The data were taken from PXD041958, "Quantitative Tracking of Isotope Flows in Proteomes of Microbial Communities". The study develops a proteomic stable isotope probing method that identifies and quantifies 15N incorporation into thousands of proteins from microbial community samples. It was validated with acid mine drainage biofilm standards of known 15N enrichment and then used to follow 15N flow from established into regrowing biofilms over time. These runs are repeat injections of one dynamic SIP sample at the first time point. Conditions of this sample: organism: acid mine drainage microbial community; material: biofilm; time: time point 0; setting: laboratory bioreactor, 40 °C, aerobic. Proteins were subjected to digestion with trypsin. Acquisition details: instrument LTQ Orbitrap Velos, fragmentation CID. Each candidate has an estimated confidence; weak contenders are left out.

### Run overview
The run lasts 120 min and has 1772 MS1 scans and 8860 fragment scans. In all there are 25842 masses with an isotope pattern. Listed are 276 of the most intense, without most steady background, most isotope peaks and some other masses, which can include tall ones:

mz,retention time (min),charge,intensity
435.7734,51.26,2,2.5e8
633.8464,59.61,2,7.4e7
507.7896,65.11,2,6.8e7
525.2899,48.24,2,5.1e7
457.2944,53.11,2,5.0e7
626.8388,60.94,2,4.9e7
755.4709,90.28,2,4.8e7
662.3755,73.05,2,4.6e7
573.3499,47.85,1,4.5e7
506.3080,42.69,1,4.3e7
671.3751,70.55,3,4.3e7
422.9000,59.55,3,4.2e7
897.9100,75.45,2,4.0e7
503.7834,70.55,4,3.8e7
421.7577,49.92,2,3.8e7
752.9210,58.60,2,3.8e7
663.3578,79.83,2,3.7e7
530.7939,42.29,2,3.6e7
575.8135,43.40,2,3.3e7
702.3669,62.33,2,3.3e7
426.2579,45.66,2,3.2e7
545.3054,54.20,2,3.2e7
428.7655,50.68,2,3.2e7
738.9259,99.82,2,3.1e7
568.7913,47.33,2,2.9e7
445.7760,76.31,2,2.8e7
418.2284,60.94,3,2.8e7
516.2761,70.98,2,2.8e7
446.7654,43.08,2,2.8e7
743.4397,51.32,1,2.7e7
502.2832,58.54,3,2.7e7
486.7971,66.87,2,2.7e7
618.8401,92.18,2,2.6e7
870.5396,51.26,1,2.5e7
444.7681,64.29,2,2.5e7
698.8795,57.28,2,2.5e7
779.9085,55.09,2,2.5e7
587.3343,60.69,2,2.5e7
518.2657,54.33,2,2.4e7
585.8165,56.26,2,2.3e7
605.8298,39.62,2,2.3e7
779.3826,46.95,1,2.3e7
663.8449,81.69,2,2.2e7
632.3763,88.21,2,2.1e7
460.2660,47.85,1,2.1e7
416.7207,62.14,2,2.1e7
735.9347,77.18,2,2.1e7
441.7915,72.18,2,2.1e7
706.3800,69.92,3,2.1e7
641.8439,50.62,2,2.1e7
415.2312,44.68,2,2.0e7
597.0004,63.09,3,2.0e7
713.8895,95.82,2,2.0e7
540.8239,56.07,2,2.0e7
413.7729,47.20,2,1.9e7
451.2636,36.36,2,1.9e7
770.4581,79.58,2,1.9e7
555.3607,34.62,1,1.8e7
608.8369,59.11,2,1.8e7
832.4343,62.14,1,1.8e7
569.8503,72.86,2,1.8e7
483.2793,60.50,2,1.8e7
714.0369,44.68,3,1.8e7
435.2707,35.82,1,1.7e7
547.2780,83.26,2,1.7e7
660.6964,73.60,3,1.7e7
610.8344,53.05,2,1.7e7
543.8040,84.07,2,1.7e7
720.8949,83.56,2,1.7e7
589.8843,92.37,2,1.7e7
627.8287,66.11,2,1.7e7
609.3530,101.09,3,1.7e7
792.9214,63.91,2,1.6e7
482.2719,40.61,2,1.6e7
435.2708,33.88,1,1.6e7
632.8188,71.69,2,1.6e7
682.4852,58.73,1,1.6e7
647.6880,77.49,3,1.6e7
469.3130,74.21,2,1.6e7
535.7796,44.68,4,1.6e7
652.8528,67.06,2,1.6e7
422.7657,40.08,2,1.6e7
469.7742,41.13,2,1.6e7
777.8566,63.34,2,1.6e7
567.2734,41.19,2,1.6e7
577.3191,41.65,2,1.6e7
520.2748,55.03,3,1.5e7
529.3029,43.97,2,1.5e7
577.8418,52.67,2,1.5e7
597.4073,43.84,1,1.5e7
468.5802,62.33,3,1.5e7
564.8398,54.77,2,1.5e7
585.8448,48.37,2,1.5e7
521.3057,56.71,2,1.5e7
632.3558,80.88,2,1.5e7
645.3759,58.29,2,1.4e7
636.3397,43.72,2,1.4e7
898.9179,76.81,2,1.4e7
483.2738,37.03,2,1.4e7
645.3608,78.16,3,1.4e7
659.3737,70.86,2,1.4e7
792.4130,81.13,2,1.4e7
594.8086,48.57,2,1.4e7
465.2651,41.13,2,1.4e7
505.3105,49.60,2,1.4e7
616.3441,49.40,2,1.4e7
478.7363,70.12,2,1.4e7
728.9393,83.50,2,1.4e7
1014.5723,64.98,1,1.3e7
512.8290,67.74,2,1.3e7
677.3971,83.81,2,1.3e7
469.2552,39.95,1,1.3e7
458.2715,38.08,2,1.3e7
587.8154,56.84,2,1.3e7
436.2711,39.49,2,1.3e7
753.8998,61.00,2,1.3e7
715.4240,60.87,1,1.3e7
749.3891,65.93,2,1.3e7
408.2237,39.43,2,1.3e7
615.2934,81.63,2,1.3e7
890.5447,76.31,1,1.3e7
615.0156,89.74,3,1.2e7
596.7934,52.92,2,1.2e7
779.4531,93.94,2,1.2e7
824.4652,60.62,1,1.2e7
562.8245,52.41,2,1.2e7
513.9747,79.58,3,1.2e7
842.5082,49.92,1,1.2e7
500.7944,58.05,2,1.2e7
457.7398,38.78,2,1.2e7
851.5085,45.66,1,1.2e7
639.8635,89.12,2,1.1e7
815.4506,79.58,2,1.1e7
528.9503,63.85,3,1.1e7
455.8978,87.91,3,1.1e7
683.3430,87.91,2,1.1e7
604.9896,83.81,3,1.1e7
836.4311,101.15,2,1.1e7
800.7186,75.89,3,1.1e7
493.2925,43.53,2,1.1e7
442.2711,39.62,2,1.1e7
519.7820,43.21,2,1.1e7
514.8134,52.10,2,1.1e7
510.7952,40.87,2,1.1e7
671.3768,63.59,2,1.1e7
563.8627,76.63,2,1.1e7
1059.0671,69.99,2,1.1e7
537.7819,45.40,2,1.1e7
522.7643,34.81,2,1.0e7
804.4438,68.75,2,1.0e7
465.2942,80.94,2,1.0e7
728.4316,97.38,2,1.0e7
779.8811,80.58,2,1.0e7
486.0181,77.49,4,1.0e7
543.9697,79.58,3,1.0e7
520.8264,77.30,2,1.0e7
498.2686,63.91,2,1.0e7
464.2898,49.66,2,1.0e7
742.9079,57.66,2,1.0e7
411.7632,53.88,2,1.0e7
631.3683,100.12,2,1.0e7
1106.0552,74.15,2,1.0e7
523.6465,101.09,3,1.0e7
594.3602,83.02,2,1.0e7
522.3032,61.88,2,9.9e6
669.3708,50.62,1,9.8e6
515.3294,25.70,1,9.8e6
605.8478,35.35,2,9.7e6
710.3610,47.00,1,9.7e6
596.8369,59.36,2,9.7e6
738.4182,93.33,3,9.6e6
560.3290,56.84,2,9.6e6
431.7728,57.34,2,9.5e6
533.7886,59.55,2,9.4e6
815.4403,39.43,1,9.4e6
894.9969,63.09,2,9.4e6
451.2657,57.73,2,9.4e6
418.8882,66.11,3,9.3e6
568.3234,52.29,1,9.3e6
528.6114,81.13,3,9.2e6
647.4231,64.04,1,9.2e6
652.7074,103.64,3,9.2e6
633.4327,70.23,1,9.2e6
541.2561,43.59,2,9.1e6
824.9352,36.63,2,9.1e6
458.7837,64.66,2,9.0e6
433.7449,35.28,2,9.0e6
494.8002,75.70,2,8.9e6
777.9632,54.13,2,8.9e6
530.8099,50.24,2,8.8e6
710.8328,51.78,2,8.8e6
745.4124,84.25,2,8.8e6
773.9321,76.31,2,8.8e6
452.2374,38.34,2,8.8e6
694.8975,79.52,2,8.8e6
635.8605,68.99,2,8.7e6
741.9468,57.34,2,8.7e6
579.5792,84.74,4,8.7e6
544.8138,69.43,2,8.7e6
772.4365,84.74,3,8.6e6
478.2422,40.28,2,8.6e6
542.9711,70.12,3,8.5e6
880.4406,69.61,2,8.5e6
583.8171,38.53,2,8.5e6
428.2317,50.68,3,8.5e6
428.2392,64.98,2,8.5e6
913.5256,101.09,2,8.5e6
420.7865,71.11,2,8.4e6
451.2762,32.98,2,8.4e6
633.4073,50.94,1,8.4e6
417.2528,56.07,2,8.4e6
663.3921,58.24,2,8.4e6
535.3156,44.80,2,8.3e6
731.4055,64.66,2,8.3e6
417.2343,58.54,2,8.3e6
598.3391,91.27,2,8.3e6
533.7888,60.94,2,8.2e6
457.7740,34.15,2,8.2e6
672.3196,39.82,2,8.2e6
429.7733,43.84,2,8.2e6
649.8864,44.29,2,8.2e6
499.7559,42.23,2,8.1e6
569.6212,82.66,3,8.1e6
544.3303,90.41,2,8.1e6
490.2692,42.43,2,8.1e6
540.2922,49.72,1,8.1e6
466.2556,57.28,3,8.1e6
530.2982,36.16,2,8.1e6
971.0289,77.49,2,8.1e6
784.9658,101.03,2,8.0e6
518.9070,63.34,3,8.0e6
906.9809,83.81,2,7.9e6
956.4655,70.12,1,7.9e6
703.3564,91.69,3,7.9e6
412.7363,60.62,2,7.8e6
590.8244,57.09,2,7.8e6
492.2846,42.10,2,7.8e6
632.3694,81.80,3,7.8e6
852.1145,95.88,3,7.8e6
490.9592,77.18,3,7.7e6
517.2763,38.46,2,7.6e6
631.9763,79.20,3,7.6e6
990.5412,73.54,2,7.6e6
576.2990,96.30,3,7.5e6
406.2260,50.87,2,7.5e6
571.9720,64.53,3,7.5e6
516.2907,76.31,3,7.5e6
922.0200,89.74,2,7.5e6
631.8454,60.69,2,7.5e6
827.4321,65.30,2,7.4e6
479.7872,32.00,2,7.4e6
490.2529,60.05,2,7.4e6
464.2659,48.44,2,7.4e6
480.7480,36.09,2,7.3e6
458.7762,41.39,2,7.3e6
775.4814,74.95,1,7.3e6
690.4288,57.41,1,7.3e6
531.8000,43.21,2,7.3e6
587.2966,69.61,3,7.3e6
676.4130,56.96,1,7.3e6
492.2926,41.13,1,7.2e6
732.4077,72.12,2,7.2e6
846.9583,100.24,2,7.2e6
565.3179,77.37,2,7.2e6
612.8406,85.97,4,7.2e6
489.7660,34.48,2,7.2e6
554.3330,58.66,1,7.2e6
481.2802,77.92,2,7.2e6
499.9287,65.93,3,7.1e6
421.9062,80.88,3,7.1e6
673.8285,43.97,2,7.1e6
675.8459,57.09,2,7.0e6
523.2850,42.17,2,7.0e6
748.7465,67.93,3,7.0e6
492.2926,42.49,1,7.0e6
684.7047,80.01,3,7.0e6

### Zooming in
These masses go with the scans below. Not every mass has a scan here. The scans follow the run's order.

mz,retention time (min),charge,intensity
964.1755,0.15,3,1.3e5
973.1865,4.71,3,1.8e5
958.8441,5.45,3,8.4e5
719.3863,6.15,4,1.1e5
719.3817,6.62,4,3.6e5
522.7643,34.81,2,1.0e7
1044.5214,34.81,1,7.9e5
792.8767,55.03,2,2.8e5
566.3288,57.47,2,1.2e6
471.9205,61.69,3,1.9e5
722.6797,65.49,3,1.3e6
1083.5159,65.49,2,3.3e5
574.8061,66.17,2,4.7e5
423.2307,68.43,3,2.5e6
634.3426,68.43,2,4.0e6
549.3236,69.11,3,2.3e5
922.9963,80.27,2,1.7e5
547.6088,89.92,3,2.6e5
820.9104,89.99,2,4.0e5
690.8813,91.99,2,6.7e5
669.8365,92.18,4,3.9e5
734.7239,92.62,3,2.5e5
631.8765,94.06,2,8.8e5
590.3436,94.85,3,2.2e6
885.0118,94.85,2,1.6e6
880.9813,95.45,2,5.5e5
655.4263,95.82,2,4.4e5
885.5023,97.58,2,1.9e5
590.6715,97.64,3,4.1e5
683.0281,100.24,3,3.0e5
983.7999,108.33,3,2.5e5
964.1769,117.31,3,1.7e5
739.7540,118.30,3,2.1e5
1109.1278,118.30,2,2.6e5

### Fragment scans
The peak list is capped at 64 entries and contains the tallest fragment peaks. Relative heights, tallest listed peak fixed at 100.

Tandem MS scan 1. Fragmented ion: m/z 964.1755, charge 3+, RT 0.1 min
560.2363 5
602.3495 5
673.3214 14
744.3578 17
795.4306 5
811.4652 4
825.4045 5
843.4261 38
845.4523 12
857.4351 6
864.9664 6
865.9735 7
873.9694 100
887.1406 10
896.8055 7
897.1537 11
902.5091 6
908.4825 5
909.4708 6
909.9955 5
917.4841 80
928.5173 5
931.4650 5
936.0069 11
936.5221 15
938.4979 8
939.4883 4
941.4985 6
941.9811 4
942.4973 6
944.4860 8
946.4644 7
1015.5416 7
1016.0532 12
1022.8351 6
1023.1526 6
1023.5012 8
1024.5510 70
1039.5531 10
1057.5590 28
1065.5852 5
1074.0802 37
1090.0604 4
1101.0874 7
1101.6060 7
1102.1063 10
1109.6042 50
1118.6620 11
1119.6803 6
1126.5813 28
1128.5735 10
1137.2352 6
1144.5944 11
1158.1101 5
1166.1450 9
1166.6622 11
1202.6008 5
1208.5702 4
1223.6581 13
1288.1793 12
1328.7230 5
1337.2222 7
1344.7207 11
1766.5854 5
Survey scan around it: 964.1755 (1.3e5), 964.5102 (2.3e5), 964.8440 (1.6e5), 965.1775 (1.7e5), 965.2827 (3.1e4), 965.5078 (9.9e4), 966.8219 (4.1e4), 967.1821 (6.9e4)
Ion assignments: 602.3495: y5, 845.4523: y15^2, 873.9694: y16^2 +G, 917.4841: y17^2 +S, 1024.5510: y19^2 +LT, 1074.0802: y20^2 +V, 1109.6042: y21^2 +A, 1166.1450: y22^2 +I, 1223.6581: y23^2 +D, 1288.1793: y24^2 +E, 1344.7207: y25^2 +L, 560.2363: b5, 673.3214: b6 +I, 744.3578: b7 +A, 843.4261: b8 +V, 1057.5590: b10 +LT, 1144.5944: b11 +S, 864.9664: y16-H2O^2, 908.4825: y17-H2O^2, 1015.5416: y19-H2O^2, 1101.0874: y21-NH3^2, 938.4979: b9-H2O, 1039.5531: b10-H2O, 1126.5813: b11-H2O
Likeliest peptide: AMLEDIAVLTSGTM[Oxidation]IAEDLGLKLENVK
Certainty: 0.90

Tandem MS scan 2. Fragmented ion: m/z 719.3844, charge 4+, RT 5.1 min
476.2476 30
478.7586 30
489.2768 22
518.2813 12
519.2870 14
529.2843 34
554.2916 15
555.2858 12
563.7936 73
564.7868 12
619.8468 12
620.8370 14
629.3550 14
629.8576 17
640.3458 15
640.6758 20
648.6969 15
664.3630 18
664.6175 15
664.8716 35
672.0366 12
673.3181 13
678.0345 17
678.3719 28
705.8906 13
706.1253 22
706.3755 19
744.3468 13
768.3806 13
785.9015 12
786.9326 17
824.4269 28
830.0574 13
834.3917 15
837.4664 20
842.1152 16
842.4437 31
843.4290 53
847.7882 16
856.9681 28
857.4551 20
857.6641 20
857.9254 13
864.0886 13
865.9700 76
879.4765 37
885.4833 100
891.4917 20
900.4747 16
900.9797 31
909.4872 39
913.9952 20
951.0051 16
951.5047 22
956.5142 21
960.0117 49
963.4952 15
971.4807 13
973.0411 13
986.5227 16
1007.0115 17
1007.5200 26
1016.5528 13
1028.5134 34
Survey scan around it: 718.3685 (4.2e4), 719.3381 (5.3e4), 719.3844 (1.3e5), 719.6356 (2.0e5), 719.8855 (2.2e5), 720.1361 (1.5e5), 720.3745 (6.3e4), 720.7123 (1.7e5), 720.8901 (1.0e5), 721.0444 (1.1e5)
Compared with scan 1, this peptide measures about 16.00 Da lighter. The peaks in common include scan 1's b6, b7 and b8. Moved by the same mass, divided by the ion's charge: scan 1's y15^2 to 837.4664, y16^2 to 865.9700, y17^2 to 909.4872, y19^2 to 1016.5528.
Ion assignments: 629.3550: y11^2, 664.8716: y12^2 +A, 786.9326: y14^2 +MI, 837.4664: y15^2 +T, 865.9700: y16^2 +G, 909.4872: y17^2 +S, 960.0117: y18^2 +T, 640.3458: y18^3, 1016.5528: y19^2 +L, 678.0345: y19^3, 891.4917: y25^3, 673.3181: b6, 744.3468: b7 +A, 843.4290: b8 +V, 956.5142: b9 +L, 620.8370: y11-NH3^2, 856.9681: y16-H2O^2, 857.4551: y16-NH3^2, 900.4747: y17-H2O^2, 900.9797: y17-NH3^2, 951.0051: y18-H2O^2, 951.5047: y18-NH3^2, 629.8576: y11^2 M+1, 640.6758: y18^3 M+1, 678.3719: y19^3 M+1
Likeliest peptide: AMLEDIAVLTSGTMIAEDLGLKLENVK
Certainty: 0.90

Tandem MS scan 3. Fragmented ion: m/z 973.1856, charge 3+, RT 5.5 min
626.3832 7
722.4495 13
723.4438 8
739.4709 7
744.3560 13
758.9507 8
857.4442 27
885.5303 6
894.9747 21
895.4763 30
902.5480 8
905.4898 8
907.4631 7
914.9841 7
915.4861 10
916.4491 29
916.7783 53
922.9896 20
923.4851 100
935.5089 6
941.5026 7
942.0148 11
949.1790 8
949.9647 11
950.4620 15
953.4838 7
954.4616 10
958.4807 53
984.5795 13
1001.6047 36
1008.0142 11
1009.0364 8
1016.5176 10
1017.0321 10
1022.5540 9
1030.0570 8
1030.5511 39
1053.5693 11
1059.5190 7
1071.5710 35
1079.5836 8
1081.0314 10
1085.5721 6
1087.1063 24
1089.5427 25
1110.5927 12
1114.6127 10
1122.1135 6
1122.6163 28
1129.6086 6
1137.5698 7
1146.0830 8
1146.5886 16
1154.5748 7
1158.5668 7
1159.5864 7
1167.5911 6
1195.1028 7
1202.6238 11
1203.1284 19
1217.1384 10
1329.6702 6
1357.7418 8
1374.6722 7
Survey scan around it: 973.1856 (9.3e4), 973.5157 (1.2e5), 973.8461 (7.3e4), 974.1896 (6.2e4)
Ion assignments: 958.4807: y18^2, 1008.0142: y19^2 +V, 1089.5427: y20^2 +Y, 1146.0830: y21^2 +I, 1202.6238: y22^2 +L, 626.3832: b6, 739.4709: b7 +I, 902.5480: b8 +Y, 1001.6047: b9 +V, 949.9647: y18-NH3^2, 1081.0314: y20-NH3^2, 1137.5698: y21-NH3^2, 722.4495: b7-NH3, 984.5795: b9-NH3, 950.4620: y18-NH3^2 M+1, 1146.5886: y21^2 M+1, 1203.1284: y22^2 M+1
Likeliest peptide: LLNTALIYVPPVSVLDAVM[Oxidation]ECLDNGIK picked at isotope +1
Certainty: 0.60

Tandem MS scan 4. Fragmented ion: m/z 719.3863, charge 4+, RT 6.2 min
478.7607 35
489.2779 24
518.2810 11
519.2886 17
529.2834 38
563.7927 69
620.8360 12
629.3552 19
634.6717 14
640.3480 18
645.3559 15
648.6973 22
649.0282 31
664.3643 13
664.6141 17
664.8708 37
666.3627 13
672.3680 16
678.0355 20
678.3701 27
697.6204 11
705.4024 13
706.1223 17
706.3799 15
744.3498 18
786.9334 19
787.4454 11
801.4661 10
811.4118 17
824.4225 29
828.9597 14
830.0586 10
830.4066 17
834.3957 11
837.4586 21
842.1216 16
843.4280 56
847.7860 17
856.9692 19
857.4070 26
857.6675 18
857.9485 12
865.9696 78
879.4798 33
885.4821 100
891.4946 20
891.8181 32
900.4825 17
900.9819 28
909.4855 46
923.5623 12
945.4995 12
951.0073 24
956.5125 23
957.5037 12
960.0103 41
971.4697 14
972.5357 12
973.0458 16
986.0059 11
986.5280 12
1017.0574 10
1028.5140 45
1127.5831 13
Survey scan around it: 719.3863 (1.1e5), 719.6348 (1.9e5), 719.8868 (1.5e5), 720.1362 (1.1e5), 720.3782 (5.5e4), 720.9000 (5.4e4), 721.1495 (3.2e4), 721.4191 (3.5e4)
The same precursor as scan 2. Shared peaks include scan 2's y14^2, y15^2, y16^2, y17^2, y18^2, y18^3, y19^3 and y25^3.
Ion assignments: 629.3552: y11^2, 664.8708: y12^2 +A, 786.9334: y14^2 +MI, 837.4586: y15^2 +T, 865.9696: y16^2 +G, 909.4855: y17^2 +S, 960.0103: y18^2 +T, 640.3480: y18^3, 678.0355: y19^3 +L, 891.4946: y25^3, 744.3498: b7, 843.4280: b8 +V, 956.5125: b9 +L, 620.8360: y11-NH3^2, 856.9692: y16-H2O^2, 900.4825: y17-H2O^2, 900.9819: y17-NH3^2, 951.0073: y18-H2O^2, 678.3701: y19^3 M+1
Likeliest peptide: AMLEDIAVLTSGTMIAEDLGLKLENVK
Certainty: 0.90

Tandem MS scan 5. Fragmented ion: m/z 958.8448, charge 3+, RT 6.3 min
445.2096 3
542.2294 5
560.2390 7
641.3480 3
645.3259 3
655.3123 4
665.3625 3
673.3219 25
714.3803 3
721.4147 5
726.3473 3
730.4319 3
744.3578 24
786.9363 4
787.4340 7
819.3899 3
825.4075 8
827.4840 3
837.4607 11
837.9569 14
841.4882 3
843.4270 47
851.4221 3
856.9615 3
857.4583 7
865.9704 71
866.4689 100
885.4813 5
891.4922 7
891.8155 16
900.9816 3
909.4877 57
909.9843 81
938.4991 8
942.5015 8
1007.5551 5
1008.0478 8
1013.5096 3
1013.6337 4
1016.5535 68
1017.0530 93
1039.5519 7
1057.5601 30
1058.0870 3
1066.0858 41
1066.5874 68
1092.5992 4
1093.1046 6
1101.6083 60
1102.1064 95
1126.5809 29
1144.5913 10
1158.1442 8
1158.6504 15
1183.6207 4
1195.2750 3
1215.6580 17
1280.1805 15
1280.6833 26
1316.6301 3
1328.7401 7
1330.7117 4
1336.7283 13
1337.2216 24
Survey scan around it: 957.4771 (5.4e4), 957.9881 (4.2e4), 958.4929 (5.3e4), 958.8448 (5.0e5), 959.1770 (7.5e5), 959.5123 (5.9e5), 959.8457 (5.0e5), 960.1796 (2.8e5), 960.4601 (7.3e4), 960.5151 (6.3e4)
Same neutral mass as scan 4, in a different charge state and at about the same time. Shared peaks include that scan's b7, b8, y14^2, y15^2, y16^2 and y17^2.
Ion assignments: 1013.6337: y9, 1328.7401: y12 +AED, 721.4147: y13^2 +I, 786.9363: y14^2 +M, 837.4607: y15^2 +T, 865.9704: y16^2 +G, 909.4877: y17^2 +S, 1016.5535: y19^2 +LT, 1066.0858: y20^2 +V, 1101.6083: y21^2 +A, 1158.1442: y22^2 +I, 1215.6580: y23^2 +D, 1280.1805: y24^2 +E, 1336.7283: y25^2 +L, 445.2096: b4, 560.2390: b5 +D, 673.3219: b6 +I, 744.3578: b7 +A, 843.4270: b8 +V, 1057.5601: b10 +LT, 1144.5913: b11 +S, 856.9615: y16-H2O^2, 857.4583: y16-NH3^2, 900.9816: y17-NH3^2, 1007.5551: y19-H2O^2, 1008.0478: y19-NH3^2, 1092.5992: y21-H2O^2, 542.2294: b5-H2O, 655.3123: b6-H2O, 726.3473: b7-H2O, 938.4991: b9-H2O, 1039.5519: b10-H2O, 1126.5809: b11-H2O, 645.3259: a6, 787.4340: y14^2 M+1, 837.9569: y15^2 M+1, 866.4689: y16^2 M+1, 909.9843: y17^2 M+1, 1017.0530: y19^2 M+1, 1066.5874: y20^2 M+1, 1093.1046: y21-H2O^2 M+1, 1102.1064: y21^2 M+1, 1158.6504: y22^2 M+1, 1280.6833: y24^2 M+1, 1337.2216: y25^2 M+1
Likeliest peptide: AMLEDIAVLTSGTMIAEDLGLKLENVK
Certainty: 0.99

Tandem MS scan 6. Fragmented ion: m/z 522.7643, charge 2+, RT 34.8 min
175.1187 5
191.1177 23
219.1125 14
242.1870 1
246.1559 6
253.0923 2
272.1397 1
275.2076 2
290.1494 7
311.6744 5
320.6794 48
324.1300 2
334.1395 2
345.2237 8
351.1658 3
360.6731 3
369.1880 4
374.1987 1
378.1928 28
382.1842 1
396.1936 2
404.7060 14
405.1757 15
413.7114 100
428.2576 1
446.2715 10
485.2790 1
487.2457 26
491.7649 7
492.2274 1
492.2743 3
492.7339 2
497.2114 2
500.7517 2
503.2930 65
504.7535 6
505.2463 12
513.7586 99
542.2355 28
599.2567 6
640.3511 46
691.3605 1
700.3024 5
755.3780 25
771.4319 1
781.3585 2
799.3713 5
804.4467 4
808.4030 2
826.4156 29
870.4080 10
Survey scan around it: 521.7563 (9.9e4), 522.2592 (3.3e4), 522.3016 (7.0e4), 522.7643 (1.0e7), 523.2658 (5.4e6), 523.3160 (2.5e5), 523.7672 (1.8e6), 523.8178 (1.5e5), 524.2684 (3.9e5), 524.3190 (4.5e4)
Ion assignments: 175.1187: y1 +R, 246.1559: y2 +A, 345.2237: y3 +V, 446.2715: y4 +T, 503.2930: y5 +G, 640.3511: y6 +H, 320.6794: y6^2, 755.3780: y7 +D, 378.1928: y7^2, 826.4156: y8 +A, 413.7114: y8^2, 487.2457: y9^2 +F, 219.1125: b2 +AF, 290.1494: b3 +A, 405.1757: b4 +D, 542.2355: b5 +H, 599.2567: b6 +G, 700.3024: b7 +T, 799.3713: b8 +V, 870.4080: b9 +A, 428.2576: y4-H2O, 485.2790: y5-H2O, 311.6744: y6-H2O^2, 369.1880: y7-H2O^2, 808.4030: y8-H2O, 404.7060: y8-H2O^2, 272.1397: b3-H2O, 781.3585: b8-H2O, 191.1177: a2, 513.7586: parent-H2O^2, 253.0923: internal-DH, 324.1300: internal-ADH, 334.1395: internal-FAD
Likeliest peptide: AFADHGTVAR
Certainty: 0.99

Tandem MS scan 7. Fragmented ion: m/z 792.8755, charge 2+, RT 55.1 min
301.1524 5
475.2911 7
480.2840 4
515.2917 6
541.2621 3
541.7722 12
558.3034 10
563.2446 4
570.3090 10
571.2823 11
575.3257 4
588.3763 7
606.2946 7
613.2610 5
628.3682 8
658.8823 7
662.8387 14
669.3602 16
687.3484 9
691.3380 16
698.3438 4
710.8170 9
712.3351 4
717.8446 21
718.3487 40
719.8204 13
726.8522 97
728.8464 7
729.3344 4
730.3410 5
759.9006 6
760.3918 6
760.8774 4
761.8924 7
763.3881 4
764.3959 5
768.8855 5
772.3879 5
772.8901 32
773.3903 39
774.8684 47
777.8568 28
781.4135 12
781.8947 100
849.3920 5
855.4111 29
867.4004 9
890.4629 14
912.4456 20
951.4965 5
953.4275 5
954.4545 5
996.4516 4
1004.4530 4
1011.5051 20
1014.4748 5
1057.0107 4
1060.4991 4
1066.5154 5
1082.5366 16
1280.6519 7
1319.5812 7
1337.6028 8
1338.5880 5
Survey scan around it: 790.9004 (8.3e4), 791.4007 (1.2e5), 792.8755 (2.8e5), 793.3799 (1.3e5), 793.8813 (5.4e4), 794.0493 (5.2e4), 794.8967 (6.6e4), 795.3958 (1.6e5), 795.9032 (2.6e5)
Ion assignments: 571.2823: y5, 718.3487: y6 +F, 855.4111: y7 +H, 1011.5051: y9 +GV, 1082.5366: y10 +A, 541.7722: y10^2, 606.2946: y11^2 +E, 662.8387: y12^2 +L, 730.3410: b7, 867.4004: b8 +H, 1014.4748: b9 +F, 1337.6028: b12 +GHQ[Deamidated], 719.8204: b13^2 +T, 613.2610: b6-H2O, 712.3351: b7-H2O, 849.3920: b8-H2O, 996.4516: b9-H2O, 1319.5812: b12-H2O, 710.8170: b13-H2O^2
Likeliest peptide: EMLEAGVHFGHQ[Deamidated]TK
Certainty: 0.95

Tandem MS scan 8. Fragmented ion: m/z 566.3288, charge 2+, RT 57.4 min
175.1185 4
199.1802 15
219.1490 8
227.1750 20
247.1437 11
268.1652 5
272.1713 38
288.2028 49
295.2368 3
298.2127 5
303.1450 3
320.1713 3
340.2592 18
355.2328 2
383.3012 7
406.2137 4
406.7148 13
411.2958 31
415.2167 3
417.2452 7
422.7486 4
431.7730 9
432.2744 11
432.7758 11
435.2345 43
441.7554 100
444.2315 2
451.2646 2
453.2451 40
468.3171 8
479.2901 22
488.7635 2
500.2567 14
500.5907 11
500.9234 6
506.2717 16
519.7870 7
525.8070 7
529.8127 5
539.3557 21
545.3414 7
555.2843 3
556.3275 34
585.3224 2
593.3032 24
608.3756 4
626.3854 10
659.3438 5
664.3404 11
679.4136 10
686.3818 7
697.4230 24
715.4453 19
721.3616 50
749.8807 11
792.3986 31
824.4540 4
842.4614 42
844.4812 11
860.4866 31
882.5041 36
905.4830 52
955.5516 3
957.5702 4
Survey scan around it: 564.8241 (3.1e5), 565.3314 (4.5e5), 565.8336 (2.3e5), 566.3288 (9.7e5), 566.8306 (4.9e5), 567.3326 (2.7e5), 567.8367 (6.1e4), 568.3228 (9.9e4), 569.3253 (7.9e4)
Ion assignments: 175.1185: y1 +R, 272.1713: y2 +P, 435.2345: y3 +Y, 506.2717: y4 +A, 593.3032: y5 +S, 664.3404: y6 +A, 721.3616: y7 +G, 792.3986: y8 +A, 905.4830: y9 +I, 453.2451: y9^2, 227.1750: b2 +II, 340.2592: b3 +I, 411.2958: b4 +A, 468.3171: b5 +G, 539.3557: b6 +A, 626.3854: b7 +S, 697.4230: b8 +A, 860.4866: b9 +Y, 608.3756: b7-H2O, 679.4136: b8-H2O, 199.1802: a2, 383.3012: a4, 298.2127: internal-IIA, 355.2328: internal-IIAG
Likeliest peptide: IIIAGASAYPR
Certainty: 0.99

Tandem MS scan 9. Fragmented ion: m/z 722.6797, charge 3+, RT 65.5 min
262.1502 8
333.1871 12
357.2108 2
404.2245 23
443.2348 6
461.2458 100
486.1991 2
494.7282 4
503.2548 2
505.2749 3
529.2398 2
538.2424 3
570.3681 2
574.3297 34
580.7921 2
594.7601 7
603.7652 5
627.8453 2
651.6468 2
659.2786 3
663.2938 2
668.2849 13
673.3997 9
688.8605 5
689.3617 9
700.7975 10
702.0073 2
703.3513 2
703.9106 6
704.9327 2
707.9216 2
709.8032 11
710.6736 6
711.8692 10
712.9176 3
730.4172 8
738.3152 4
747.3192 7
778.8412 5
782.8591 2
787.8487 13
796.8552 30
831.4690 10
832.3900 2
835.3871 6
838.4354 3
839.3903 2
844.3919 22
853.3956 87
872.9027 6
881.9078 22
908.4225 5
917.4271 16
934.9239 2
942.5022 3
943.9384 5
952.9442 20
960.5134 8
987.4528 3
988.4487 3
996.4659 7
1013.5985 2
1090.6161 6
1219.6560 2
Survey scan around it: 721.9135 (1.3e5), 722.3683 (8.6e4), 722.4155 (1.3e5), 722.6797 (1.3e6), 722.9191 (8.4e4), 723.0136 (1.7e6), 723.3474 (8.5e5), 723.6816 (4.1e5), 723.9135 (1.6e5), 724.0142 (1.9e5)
Ion assignments: 262.1502: y2 +SR, 333.1871: y3 +A, 404.2245: y4 +A, 461.2458: y5 +G, 574.3297: y6 +L, 673.3997: y7 +V, 730.4172: y8 +G, 831.4690: y9 +T, 960.5134: y10 +E, 832.3900: y16^2, 503.2548: b5, 988.4487: b9, 494.7282: b9^2, 538.2424: b10^2 +S, 603.7652: b11^2 +M, 668.2849: b12^2 +E, 747.3192: b14^2 +TG, 796.8552: b15^2 +V, 853.3956: b16^2 +L, 881.9078: b17^2 +G, 917.4271: b18^2 +A, 952.9442: b19^2 +A, 996.4659: b20^2 +S, 443.2348: y5-H2O, 942.5022: y10-H2O, 580.7921: y12-H2O^2, 529.2398: b10-H2O^2, 594.7601: b11-H2O^2, 659.2786: b12-H2O^2, 709.8032: b13-H2O^2, 738.3152: b14-H2O^2, 787.8487: b15-H2O^2, 844.3919: b16-H2O^2, 872.9027: b17-H2O^2, 908.4225: b18-H2O^2, 943.9384: b19-H2O^2, 987.4528: b20-H2O^2, 486.1991: internal-PQME
Likeliest peptide: TRGSTPQMESMETGVLGAASR
Certainty: 0.99

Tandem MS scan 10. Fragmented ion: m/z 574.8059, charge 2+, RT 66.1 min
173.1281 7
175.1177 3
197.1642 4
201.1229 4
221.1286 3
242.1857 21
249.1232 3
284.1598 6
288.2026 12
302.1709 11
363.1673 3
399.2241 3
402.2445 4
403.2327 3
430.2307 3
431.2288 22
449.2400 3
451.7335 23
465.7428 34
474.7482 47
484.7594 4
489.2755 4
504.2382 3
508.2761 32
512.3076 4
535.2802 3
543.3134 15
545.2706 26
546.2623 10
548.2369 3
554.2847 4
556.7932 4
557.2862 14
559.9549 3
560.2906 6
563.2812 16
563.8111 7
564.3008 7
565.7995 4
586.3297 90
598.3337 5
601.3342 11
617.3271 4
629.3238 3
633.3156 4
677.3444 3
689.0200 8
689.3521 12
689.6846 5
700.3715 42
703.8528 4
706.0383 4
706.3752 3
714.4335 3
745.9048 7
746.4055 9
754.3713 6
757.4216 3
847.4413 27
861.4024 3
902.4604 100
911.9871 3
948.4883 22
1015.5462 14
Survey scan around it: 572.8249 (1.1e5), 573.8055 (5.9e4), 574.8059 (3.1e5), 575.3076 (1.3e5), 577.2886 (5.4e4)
Ion assignments: 175.1177: y1 +R, 288.2026: y2 +L, 402.2445: y3 +N, 489.2755: y4 +S, 586.3297: y5 +P, 700.3715: y6 +N, 847.4413: y7 +F, 948.4883: y8 +T, 474.7482: y8^2, 201.1229: b2 +SL, 302.1709: b3 +T, 449.2400: b4 +F, 563.2812: b5 +N, 861.4024: b8 +PSN, 465.7428: y8-H2O^2, 284.1598: b3-H2O, 431.2288: b4-H2O, 545.2706: b5-H2O, 173.1281: a2, 565.7995: parent-H2O^2, 221.1286: internal-TF-CO, 249.1232: internal-TF, 363.1673: internal-TFN
Likeliest peptide: SLTFNPSNLR
Certainty: 0.99

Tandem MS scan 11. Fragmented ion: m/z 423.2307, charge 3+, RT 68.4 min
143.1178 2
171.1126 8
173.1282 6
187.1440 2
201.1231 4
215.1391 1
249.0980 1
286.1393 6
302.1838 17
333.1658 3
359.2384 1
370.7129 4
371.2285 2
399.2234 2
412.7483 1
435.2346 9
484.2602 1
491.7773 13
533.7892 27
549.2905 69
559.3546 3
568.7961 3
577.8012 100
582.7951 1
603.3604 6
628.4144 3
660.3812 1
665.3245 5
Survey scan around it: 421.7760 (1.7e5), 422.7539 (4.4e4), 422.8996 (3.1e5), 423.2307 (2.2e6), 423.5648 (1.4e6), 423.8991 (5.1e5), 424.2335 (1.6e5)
Ion assignments: 603.3604: y5, 302.1838: y5^2, 370.7129: y6^2 +H, 435.2346: y7^2 +Q[Deamidated], 491.7773: y8^2 +L, 549.2905: y9^2 +D, 577.8012: y10^2 +G, 171.1126: b2 +LG, 286.1393: b3 +D, 399.2234: b4 +L, 665.3245: b6 +Q[Deamidated]H, 333.1658: b6^2, 568.7961: y10-H2O^2, 143.1178: a2, 371.2285: a4
Likeliest peptide: LGDLQ[Deamidated]HPALFR
Certainty: 0.99

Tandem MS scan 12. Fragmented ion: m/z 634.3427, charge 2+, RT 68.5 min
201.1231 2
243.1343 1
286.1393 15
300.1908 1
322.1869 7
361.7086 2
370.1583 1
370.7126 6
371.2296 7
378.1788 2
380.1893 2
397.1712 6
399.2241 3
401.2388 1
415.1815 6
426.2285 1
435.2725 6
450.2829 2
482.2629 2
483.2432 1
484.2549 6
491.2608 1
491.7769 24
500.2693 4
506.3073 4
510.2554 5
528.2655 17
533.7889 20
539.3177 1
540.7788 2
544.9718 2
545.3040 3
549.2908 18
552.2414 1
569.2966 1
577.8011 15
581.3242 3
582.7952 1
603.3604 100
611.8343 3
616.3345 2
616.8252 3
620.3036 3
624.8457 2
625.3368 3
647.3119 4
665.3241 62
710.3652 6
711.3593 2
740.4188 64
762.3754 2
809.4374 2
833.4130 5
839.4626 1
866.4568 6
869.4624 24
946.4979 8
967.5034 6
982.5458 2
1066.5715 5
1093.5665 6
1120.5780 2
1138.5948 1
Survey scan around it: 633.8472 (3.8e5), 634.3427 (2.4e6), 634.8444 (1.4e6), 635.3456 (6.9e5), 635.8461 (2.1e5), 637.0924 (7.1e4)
Same neutral mass as scan 11, in a different charge state and at about the same time. Recurring here: that scan's b3, b4, b6, y5, y6^2, y8^2, y9^2 and y10^2.
Ion assignments: 322.1869: y2 +FR, 435.2725: y3 +L, 506.3073: y4 +A, 603.3604: y5 +P, 740.4188: y6 +H, 370.7126: y6^2, 869.4624: y7 +Q[Deamidated], 982.5458: y8 +L, 491.7769: y8^2, 549.2908: y9^2 +D, 577.8011: y10^2 +G, 286.1393: b3 +LGD, 399.2241: b4 +L, 528.2655: b5 +Q[Deamidated], 665.3241: b6 +H, 762.3754: b7 +P, 833.4130: b8 +A, 946.4979: b9 +L, 1093.5665: b10 +F, 540.7788: y9-NH3^2, 510.2554: b5-H2O, 647.3119: b6-H2O, 371.2296: a4, 500.2693: a5, 625.3368: parent-H2O^2, 243.1343: internal-LQ[Deamidated], 380.1893: internal-LQ[Deamidated]H, 415.1815: internal-GDLQ[Deamidated]
Likeliest peptide: LGDLQ[Deamidated]HPALFR
Certainty: 0.99

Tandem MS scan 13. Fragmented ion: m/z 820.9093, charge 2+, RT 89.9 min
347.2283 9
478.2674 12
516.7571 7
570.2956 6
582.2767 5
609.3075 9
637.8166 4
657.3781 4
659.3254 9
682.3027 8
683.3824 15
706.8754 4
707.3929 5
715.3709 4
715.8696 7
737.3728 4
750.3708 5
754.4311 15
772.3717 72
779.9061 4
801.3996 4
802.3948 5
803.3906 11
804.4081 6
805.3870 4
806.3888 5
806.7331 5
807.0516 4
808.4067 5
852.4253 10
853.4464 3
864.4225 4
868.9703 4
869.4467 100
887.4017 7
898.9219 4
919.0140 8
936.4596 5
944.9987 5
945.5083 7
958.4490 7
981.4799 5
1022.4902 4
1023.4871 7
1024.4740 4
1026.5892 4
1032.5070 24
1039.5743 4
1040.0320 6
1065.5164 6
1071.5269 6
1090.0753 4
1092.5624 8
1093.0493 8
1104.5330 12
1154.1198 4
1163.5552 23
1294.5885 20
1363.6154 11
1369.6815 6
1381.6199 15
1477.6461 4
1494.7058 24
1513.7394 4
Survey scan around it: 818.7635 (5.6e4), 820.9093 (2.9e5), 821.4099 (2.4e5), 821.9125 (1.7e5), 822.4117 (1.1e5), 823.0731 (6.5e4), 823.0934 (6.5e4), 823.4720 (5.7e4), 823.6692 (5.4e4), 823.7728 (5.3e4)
Ion assignments: 347.2283: y3 +SLK, 478.2674: y4 +M, 609.3075: y5 +M, 772.3717: y6 +Y, 887.4017: y7 +D, 1071.5269: y9 +LA, 1369.6815: y12 +LNA, 570.2956: b5, 683.3824: b6 +L, 869.4467: b8 +AD, 1032.5070: b9 +Y, 516.7571: b9^2, 1163.5552: b10 +M, 582.2767: b10^2, 1294.5885: b11 +M, 1381.6199: b12 +S, 1494.7058: b13 +L, 852.4253: b8-NH3, 1363.6154: b12-H2O, 682.3027: b12-H2O^2
Likeliest peptide: RDLNALADYMMSLK
Certainty: 0.99

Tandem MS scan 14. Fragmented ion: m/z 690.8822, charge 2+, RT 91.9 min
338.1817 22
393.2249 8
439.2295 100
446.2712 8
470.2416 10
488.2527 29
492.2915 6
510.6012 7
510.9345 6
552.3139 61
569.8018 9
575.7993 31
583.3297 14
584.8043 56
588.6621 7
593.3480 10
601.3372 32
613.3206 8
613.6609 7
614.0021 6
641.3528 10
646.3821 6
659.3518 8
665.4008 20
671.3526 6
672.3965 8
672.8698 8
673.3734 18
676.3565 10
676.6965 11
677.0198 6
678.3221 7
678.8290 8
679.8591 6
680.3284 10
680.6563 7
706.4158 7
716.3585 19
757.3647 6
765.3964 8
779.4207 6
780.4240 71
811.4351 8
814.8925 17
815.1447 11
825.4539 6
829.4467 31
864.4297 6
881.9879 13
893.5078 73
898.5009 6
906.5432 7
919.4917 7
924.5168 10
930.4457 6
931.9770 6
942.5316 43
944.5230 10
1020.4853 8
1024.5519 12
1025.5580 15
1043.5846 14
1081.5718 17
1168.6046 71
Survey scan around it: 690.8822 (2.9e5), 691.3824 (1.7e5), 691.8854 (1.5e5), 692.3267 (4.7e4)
Ion assignments: 338.1817: y2 +YR, 439.2295: y3 +T, 552.3139: y4 +I, 665.4008: y5 +I, 780.4240: y6 +D, 893.5078: y7 +L, 1024.5519: y8 +M, 1081.5718: y9 +G, 1168.6046: y10 +S, 584.8043: y10^2, 641.3528: y11^2 +L, 488.2527: b5, 601.3372: b6 +L, 716.3585: b7 +D, 829.4467: b8 +I, 942.5316: b9 +I, 1043.5846: b10 +T, 575.7993: y10-H2O^2, 470.2416: b5-H2O, 583.3297: b6-H2O, 811.4351: b8-H2O, 924.5168: b9-H2O, 1025.5580: y8 M+1
Likeliest peptide: VLSGMLDIITYR
Certainty: 0.99

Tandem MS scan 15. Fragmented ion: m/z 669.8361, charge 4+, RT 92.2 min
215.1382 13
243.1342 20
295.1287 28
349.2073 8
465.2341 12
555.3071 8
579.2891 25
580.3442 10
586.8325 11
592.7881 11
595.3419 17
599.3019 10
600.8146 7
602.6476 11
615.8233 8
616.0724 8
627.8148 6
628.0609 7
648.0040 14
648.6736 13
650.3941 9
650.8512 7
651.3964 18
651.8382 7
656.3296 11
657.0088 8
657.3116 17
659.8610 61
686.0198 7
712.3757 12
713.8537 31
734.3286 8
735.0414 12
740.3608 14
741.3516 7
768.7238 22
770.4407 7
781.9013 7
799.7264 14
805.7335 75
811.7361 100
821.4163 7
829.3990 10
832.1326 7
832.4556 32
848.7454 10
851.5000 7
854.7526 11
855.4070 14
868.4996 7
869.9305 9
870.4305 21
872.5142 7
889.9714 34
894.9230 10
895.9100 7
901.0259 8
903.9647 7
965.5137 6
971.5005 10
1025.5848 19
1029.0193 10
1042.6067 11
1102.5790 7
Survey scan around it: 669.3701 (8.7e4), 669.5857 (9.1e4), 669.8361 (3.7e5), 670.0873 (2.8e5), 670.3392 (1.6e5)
Ion assignments: none
Likeliest peptide: none found

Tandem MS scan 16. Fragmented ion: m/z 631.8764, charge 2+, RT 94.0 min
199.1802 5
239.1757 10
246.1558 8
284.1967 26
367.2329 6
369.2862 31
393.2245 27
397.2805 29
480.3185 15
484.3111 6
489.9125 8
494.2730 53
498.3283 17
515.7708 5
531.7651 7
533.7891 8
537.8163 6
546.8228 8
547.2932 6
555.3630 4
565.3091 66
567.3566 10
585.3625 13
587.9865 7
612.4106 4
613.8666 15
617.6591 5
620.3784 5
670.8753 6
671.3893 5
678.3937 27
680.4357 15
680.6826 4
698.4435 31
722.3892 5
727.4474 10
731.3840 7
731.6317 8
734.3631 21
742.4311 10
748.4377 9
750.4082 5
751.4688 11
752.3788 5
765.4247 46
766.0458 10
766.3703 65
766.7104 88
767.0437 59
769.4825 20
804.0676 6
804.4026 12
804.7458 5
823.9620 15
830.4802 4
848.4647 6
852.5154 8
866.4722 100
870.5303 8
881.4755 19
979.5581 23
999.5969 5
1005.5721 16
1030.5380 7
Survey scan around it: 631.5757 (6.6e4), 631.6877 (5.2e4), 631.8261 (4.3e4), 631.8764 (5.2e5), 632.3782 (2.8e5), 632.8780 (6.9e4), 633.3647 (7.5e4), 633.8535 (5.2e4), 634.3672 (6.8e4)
Ion assignments: 246.1558: y2 +AR, 393.2245: y3 +F, 494.2730: y4 +T, 565.3091: y5 +A, 678.3937: y6 +L, 765.4247: y7 +S, 866.4722: y8 +T, 979.5581: y9 +I, 546.8228: y10^2 +L, 284.1967: b3 +IGL, 397.2805: b4 +I, 498.3283: b5 +T, 585.3625: b6 +S, 698.4435: b7 +L, 769.4825: b8 +A, 870.5303: b9 +T, 547.2932: y5-H2O, 848.4647: y8-H2O, 537.8163: y10-H2O^2, 480.3185: b5-H2O, 680.4357: b7-H2O, 751.4688: b8-H2O, 852.5154: b9-H2O, 369.2862: a4
Likeliest peptide: IGLITSLATFAR
Certainty: 0.99

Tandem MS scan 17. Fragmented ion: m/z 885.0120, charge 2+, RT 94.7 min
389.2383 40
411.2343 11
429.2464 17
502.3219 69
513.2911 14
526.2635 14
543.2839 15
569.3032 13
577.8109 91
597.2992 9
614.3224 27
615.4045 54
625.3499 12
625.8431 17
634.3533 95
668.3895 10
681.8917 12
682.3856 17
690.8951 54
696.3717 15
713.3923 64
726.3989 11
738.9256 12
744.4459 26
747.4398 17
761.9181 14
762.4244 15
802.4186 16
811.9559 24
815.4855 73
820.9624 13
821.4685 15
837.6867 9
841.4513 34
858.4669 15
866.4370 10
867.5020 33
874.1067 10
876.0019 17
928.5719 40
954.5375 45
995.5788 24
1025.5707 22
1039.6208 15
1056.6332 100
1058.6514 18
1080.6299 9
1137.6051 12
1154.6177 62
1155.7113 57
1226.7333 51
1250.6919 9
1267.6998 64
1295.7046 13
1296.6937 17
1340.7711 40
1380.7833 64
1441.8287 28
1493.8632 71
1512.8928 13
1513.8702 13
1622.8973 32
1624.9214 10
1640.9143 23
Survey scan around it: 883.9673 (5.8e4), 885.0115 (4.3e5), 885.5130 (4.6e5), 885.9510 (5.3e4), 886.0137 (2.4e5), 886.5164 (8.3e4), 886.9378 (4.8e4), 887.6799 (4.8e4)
Ion assignments: 389.2383: y3 +LEK, 502.3219: y4 +L, 615.4045: y5 +I, 744.4459: y6 +E, 815.4855: y7 +A, 928.5719: y8 +I, 1056.6332: y9 +Q, 1155.7113: y10 +V, 1226.7333: y11 +A, 1340.7711: y12 +N, 1441.8287: y13 +T, 1640.9143: y16 +GAA, 820.9624: y16^2, 429.2464: b5, 543.2839: b6 +N, 614.3224: b7 +A, 713.3923: b8 +V, 841.4513: b9 +Q, 954.5375: b10 +I, 1025.5707: b11 +A, 513.2911: b11^2, 1154.6177: b12 +E, 577.8109: b12^2, 1267.6998: b13 +I, 634.3533: b13^2, 1380.7833: b14 +L, 690.8951: b14^2, 1493.8632: b15 +L, 747.4398: b15^2, 1622.8973: b16 +E, 811.9559: b16^2, 411.2343: b5-H2O, 526.2635: b6-NH3, 597.2992: b7-NH3, 696.3717: b8-NH3, 1137.6051: b12-NH3, 569.3032: b12-NH3^2, 625.3499: b13-H2O^2, 625.8431: b13-NH3^2, 681.8917: b14-H2O^2, 682.3856: b14-NH3^2, 738.9256: b15-NH3^2, 876.0019: parent-H2O^2, 821.4685: y16^2 M+1
Likeliest peptide: KGAATNAVQIAEILLEK
Certainty: 0.99

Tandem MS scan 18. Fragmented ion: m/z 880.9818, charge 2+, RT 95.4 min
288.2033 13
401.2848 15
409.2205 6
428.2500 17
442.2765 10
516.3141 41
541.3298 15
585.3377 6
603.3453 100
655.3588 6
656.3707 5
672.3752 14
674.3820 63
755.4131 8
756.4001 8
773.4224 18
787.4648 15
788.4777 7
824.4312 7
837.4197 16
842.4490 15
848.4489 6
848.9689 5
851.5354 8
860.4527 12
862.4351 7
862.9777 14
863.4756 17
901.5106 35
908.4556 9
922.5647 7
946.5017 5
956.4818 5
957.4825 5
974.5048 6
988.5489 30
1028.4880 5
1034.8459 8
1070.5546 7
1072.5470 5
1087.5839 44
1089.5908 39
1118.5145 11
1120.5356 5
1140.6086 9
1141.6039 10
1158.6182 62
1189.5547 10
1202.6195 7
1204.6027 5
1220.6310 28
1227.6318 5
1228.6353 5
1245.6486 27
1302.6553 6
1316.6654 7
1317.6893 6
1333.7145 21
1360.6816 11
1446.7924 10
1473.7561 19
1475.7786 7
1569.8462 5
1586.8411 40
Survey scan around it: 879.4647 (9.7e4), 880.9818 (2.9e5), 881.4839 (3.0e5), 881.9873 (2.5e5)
Ion assignments: 288.2033: y2 +IR, 401.2848: y3 +I, 516.3141: y4 +D, 603.3453: y5 +S, 674.3820: y6 +A, 787.4648: y7 +I, 901.5106: y8 +N, 988.5489: y9 +S, 1089.5908: y10 +T, 1220.6310: y11 +M, 1333.7145: y12 +I, 1446.7924: y13 +I, 428.2500: b4, 541.3298: b5 +I, 672.3752: b6 +M, 773.4224: b7 +T, 860.4527: b8 +S, 974.5048: b9 +N, 1087.5839: b10 +I, 1158.6182: b11 +A, 1245.6486: b12 +S, 1360.6816: b13 +D, 1473.7561: b14 +I, 1586.8411: b15 +I, 585.3377: y5-H2O, 656.3707: y6-H2O, 1202.6195: y11-H2O, 755.4131: b7-H2O, 756.4001: b7-NH3, 842.4490: b8-H2O, 956.4818: b9-H2O, 1070.5546: b10-NH3, 1140.6086: b11-H2O, 1227.6318: b12-H2O, 1228.6353: b12-NH3, 946.5017: a9, 957.4825: b9-H2O M+1, 1141.6039: b11-H2O M+1
Likeliest peptide: NTVIIMTSNIASDIIR
Certainty: 0.99

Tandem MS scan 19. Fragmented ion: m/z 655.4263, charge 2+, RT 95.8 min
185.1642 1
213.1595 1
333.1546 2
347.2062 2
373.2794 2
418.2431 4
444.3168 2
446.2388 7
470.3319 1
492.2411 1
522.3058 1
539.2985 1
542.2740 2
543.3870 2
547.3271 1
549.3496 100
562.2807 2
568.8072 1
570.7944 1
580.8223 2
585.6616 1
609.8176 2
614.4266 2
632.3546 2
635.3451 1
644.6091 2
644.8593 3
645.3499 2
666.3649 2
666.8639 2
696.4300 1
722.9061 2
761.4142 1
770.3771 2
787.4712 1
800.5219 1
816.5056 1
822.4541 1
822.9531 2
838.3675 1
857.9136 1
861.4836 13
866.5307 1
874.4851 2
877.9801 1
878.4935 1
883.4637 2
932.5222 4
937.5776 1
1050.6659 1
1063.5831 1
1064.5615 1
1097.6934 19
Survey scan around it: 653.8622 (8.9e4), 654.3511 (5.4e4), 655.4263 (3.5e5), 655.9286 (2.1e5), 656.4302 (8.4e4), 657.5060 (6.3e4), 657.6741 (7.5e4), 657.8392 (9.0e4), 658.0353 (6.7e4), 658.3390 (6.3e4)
Ion assignments: 373.2794: y3 +ILK, 444.3168: y4 +A, 543.3870: y5 +V, 614.4266: y6 +A, 800.5219: y8 +SV, 1097.6934: y11 +PLS, 549.3496: y11^2, 213.1595: b2 +IV, 696.4300: b7, 866.5307: b9 +AV, 937.5776: b10 +A, 1050.6659: b11 +I, 185.1642: a2
Likeliest peptide: IVPLSSVAVAILK
Certainty: 0.99

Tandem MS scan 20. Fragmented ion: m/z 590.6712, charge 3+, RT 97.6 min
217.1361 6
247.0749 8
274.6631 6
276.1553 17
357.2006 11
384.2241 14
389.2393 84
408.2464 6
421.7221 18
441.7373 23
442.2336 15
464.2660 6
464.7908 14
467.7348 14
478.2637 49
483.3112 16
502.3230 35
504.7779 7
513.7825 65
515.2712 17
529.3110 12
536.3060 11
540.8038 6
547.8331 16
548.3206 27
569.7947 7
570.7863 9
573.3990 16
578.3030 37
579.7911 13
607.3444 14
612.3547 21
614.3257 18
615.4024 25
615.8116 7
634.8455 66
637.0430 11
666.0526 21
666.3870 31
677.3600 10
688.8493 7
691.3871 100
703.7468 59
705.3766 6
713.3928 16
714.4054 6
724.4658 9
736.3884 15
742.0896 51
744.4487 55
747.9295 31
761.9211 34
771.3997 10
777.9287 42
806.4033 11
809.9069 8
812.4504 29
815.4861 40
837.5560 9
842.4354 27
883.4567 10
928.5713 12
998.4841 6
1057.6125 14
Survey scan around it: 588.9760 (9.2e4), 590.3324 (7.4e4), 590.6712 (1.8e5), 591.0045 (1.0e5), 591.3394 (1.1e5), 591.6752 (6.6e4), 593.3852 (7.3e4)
Relative to scan 17, the neutral mass is about 0.98 Da heavier. The peaks in common include that scan's b7, b8, y3, y4, y5, y6, y7 and y8. Shifted by that mass, divided by the ion's charge: that scan's b9 to 842.4354, b11^2 to 513.7825, b12^2 to 578.3030, b13^2 to 634.8455, b14^2 to 691.3871.
Ion assignments: 276.1553: y2 +EK, 389.2393: y3 +L, 502.3230: y4 +L, 615.4024: y5 +I, 744.4487: y6 +E, 815.4861: y7 +A, 408.2464: y7^2, 928.5713: y8 +I, 464.7908: y8^2, 1057.6125: y9 +Q[Deamidated], 529.3110: y9^2, 614.3257: b7, 713.3928: b8 +V, 357.2006: b8^2, 842.4354: b9 +Q[Deamidated], 421.7221: b9^2, 478.2637: b10^2 +I, 513.7825: b11^2 +A, 578.3030: b12^2 +E, 634.8455: b13^2 +I, 691.3871: b14^2 +L, 747.9295: b15^2 +L, 812.4504: b16^2 +E, 504.7779: b11-H2O^2, 569.7947: b12-NH3^2
Likeliest peptide: KGAATNAVQ[Deamidated]IAEILLEK
Certainty: 0.99

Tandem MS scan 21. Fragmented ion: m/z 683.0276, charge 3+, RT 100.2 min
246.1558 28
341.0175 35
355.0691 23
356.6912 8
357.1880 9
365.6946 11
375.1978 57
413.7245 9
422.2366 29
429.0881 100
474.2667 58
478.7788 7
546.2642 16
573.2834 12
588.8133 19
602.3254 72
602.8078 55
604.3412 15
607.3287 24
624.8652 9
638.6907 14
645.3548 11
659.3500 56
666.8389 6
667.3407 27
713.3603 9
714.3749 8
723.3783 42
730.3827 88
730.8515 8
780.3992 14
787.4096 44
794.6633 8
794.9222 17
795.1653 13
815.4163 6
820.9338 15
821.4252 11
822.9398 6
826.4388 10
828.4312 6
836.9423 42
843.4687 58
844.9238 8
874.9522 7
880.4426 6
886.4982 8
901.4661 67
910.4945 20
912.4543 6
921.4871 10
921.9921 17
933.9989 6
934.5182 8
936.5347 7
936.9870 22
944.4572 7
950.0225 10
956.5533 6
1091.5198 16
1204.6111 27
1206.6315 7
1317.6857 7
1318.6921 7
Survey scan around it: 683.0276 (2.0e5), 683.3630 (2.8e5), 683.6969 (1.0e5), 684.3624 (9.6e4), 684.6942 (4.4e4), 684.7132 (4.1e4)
Ion assignments: 246.1558: y2 +AR, 375.1978: y3 +E, 474.2667: y4 +V, 602.3254: y5 +Q, 730.3827: y6 +Q, 365.6946: y6^2, 843.4687: y7 +I, 422.2366: y7^2, 956.5533: y8 +I, 478.7788: y8^2, 573.2834: b5, 815.4163: b7 +IE, 944.4572: b8 +E, 1091.5198: b9 +F, 546.2642: b9^2, 1204.6111: b10 +I, 602.8078: b10^2, 1317.6857: b11 +I, 659.3500: b11^2, 723.3783: b12^2 +Q, 787.4096: b13^2 +Q, 836.9423: b14^2 +V, 901.4661: b15^2 +E, 936.9870: b16^2 +A, 357.1880: y3-H2O, 713.3603: y6-NH3, 356.6912: y6-H2O^2, 826.4388: y7-NH3, 413.7245: y7-NH3^2, 714.3749: b12-H2O^2, 828.4312: b14-NH3^2, 1318.6921: b11 M+1
Likeliest peptide: IKDTDIEEFIIQQVEAR
Certainty: 0.99

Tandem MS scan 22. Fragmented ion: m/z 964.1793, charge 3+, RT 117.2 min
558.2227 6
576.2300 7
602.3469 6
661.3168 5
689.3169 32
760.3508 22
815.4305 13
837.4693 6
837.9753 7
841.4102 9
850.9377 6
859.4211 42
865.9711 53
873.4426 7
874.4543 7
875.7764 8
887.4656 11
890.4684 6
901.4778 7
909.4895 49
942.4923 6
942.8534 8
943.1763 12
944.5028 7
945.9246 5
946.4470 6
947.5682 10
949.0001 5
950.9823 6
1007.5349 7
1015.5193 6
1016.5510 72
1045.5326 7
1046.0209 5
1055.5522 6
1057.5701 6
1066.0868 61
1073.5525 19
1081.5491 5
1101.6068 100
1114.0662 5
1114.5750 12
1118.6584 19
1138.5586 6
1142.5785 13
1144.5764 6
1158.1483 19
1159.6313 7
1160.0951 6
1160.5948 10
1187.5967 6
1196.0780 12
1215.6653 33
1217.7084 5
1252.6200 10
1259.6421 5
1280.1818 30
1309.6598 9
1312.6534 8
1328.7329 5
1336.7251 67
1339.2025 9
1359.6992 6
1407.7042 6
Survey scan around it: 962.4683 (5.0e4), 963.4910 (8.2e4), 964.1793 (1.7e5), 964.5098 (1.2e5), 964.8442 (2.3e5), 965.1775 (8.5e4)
Against scan 4, the neutral mass is about 16.00 Da heavier. Shared peaks include scan 4's y16^2 and y17^2. Shifted by that mass: scan 4's b7 to 760.3508, b8 to 859.4211.
Ion assignments: 602.3469: y5, 1328.7329: y12, 865.9711: y16^2, 909.4895: y17^2 +S, 1016.5510: y19^2 +LT, 1066.0868: y20^2 +V, 1101.6068: y21^2 +A, 1158.1483: y22^2 +I, 1215.6653: y23^2 +D, 1280.1818: y24^2 +E, 1336.7251: y25^2 +L, 576.2300: b5, 689.3169: b6 +I, 760.3508: b7 +A, 859.4211: b8 +V, 1073.5525: b10 +LT, 1160.5948: b11 +S, 1057.5701: y20-NH3^2, 558.2227: b5-H2O, 841.4102: b8-H2O, 1055.5522: b10-H2O, 1142.5785: b11-H2O
Likeliest peptide: AM[Oxidation]LEDIAVLTSGTMIAEDLGLKLENVK
Certainty: 0.90

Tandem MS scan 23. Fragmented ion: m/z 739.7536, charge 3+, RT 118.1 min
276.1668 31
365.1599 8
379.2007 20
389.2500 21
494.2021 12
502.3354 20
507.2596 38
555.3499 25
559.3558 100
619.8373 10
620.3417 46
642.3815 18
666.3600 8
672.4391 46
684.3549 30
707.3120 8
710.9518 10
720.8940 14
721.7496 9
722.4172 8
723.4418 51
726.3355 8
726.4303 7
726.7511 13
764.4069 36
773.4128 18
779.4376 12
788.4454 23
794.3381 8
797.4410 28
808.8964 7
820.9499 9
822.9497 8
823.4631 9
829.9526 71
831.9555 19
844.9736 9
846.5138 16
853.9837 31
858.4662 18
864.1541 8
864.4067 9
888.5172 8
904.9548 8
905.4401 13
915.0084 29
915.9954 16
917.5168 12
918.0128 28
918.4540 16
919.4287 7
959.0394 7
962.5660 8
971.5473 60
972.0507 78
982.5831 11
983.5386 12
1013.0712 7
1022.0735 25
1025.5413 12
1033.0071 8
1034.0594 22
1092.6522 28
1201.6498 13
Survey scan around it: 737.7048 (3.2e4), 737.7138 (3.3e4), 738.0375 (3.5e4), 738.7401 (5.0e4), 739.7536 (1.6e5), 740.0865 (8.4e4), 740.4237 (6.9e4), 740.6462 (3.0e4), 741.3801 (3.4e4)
Ion assignments: 276.1668: y2 +TR, 389.2500: y3 +L, 502.3354: y4 +I, 559.3558: y5 +G, 672.4391: y6 +L, 788.4454: y15^2, 831.9555: y16^2 +S, 555.3499: b6, 642.3815: b7 +S, 1201.6498: b12, 779.4376: y15-H2O^2, 822.9497: y16-H2O^2, 723.4418: b8-H2O
Likeliest peptide: GILTGLSVPEFSSGSILGILTR
Certainty: 0.90

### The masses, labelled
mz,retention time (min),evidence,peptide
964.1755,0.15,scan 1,AMLEDIAVLTSGTM[Oxidation]IAEDLGLKLENVK
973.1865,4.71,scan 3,LLNTALIYVPPVSVLDAVM[Oxidation]ECLDNGIK picked at isotope +1 (uncertain)
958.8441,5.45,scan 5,AMLEDIAVLTSGTMIAEDLGLKLENVK
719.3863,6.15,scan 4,AMLEDIAVLTSGTMIAEDLGLKLENVK
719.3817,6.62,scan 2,AMLEDIAVLTSGTMIAEDLGLKLENVK
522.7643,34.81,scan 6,AFADHGTVAR
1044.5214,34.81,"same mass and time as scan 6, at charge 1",AFADHGTVAR
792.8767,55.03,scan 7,EMLEAGVHFGHQ[Deamidated]TK
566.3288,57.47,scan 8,IIIAGASAYPR
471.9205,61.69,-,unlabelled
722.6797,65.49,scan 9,TRGSTPQMESMETGVLGAASR
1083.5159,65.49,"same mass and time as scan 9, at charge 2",TRGSTPQMESMETGVLGAASR
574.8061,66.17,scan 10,SLTFNPSNLR
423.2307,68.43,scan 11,LGDLQ[Deamidated]HPALFR
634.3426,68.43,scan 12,LGDLQ[Deamidated]HPALFR
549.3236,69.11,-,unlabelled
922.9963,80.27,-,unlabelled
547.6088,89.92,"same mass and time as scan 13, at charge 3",RDLNALADYMMSLK
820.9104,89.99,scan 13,RDLNALADYMMSLK
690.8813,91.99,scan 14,VLSGMLDIITYR
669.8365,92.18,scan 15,unlabelled
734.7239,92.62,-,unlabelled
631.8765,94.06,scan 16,IGLITSLATFAR
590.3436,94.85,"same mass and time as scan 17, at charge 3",KGAATNAVQIAEILLEK
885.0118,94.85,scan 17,KGAATNAVQIAEILLEK
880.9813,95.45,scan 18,NTVIIMTSNIASDIIR
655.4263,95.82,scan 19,IVPLSSVAVAILK
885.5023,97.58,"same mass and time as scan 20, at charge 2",KGAATNAVQ[Deamidated]IAEILLEK
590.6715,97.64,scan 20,KGAATNAVQ[Deamidated]IAEILLEK
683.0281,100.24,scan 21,IKDTDIEEFIIQQVEAR
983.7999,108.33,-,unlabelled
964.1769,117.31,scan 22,AM[Oxidation]LEDIAVLTSGTMIAEDLGLKLENVK
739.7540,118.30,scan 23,GILTGLSVPEFSSGSILGILTR
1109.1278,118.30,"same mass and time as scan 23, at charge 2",GILTGLSVPEFSSGSILGILTR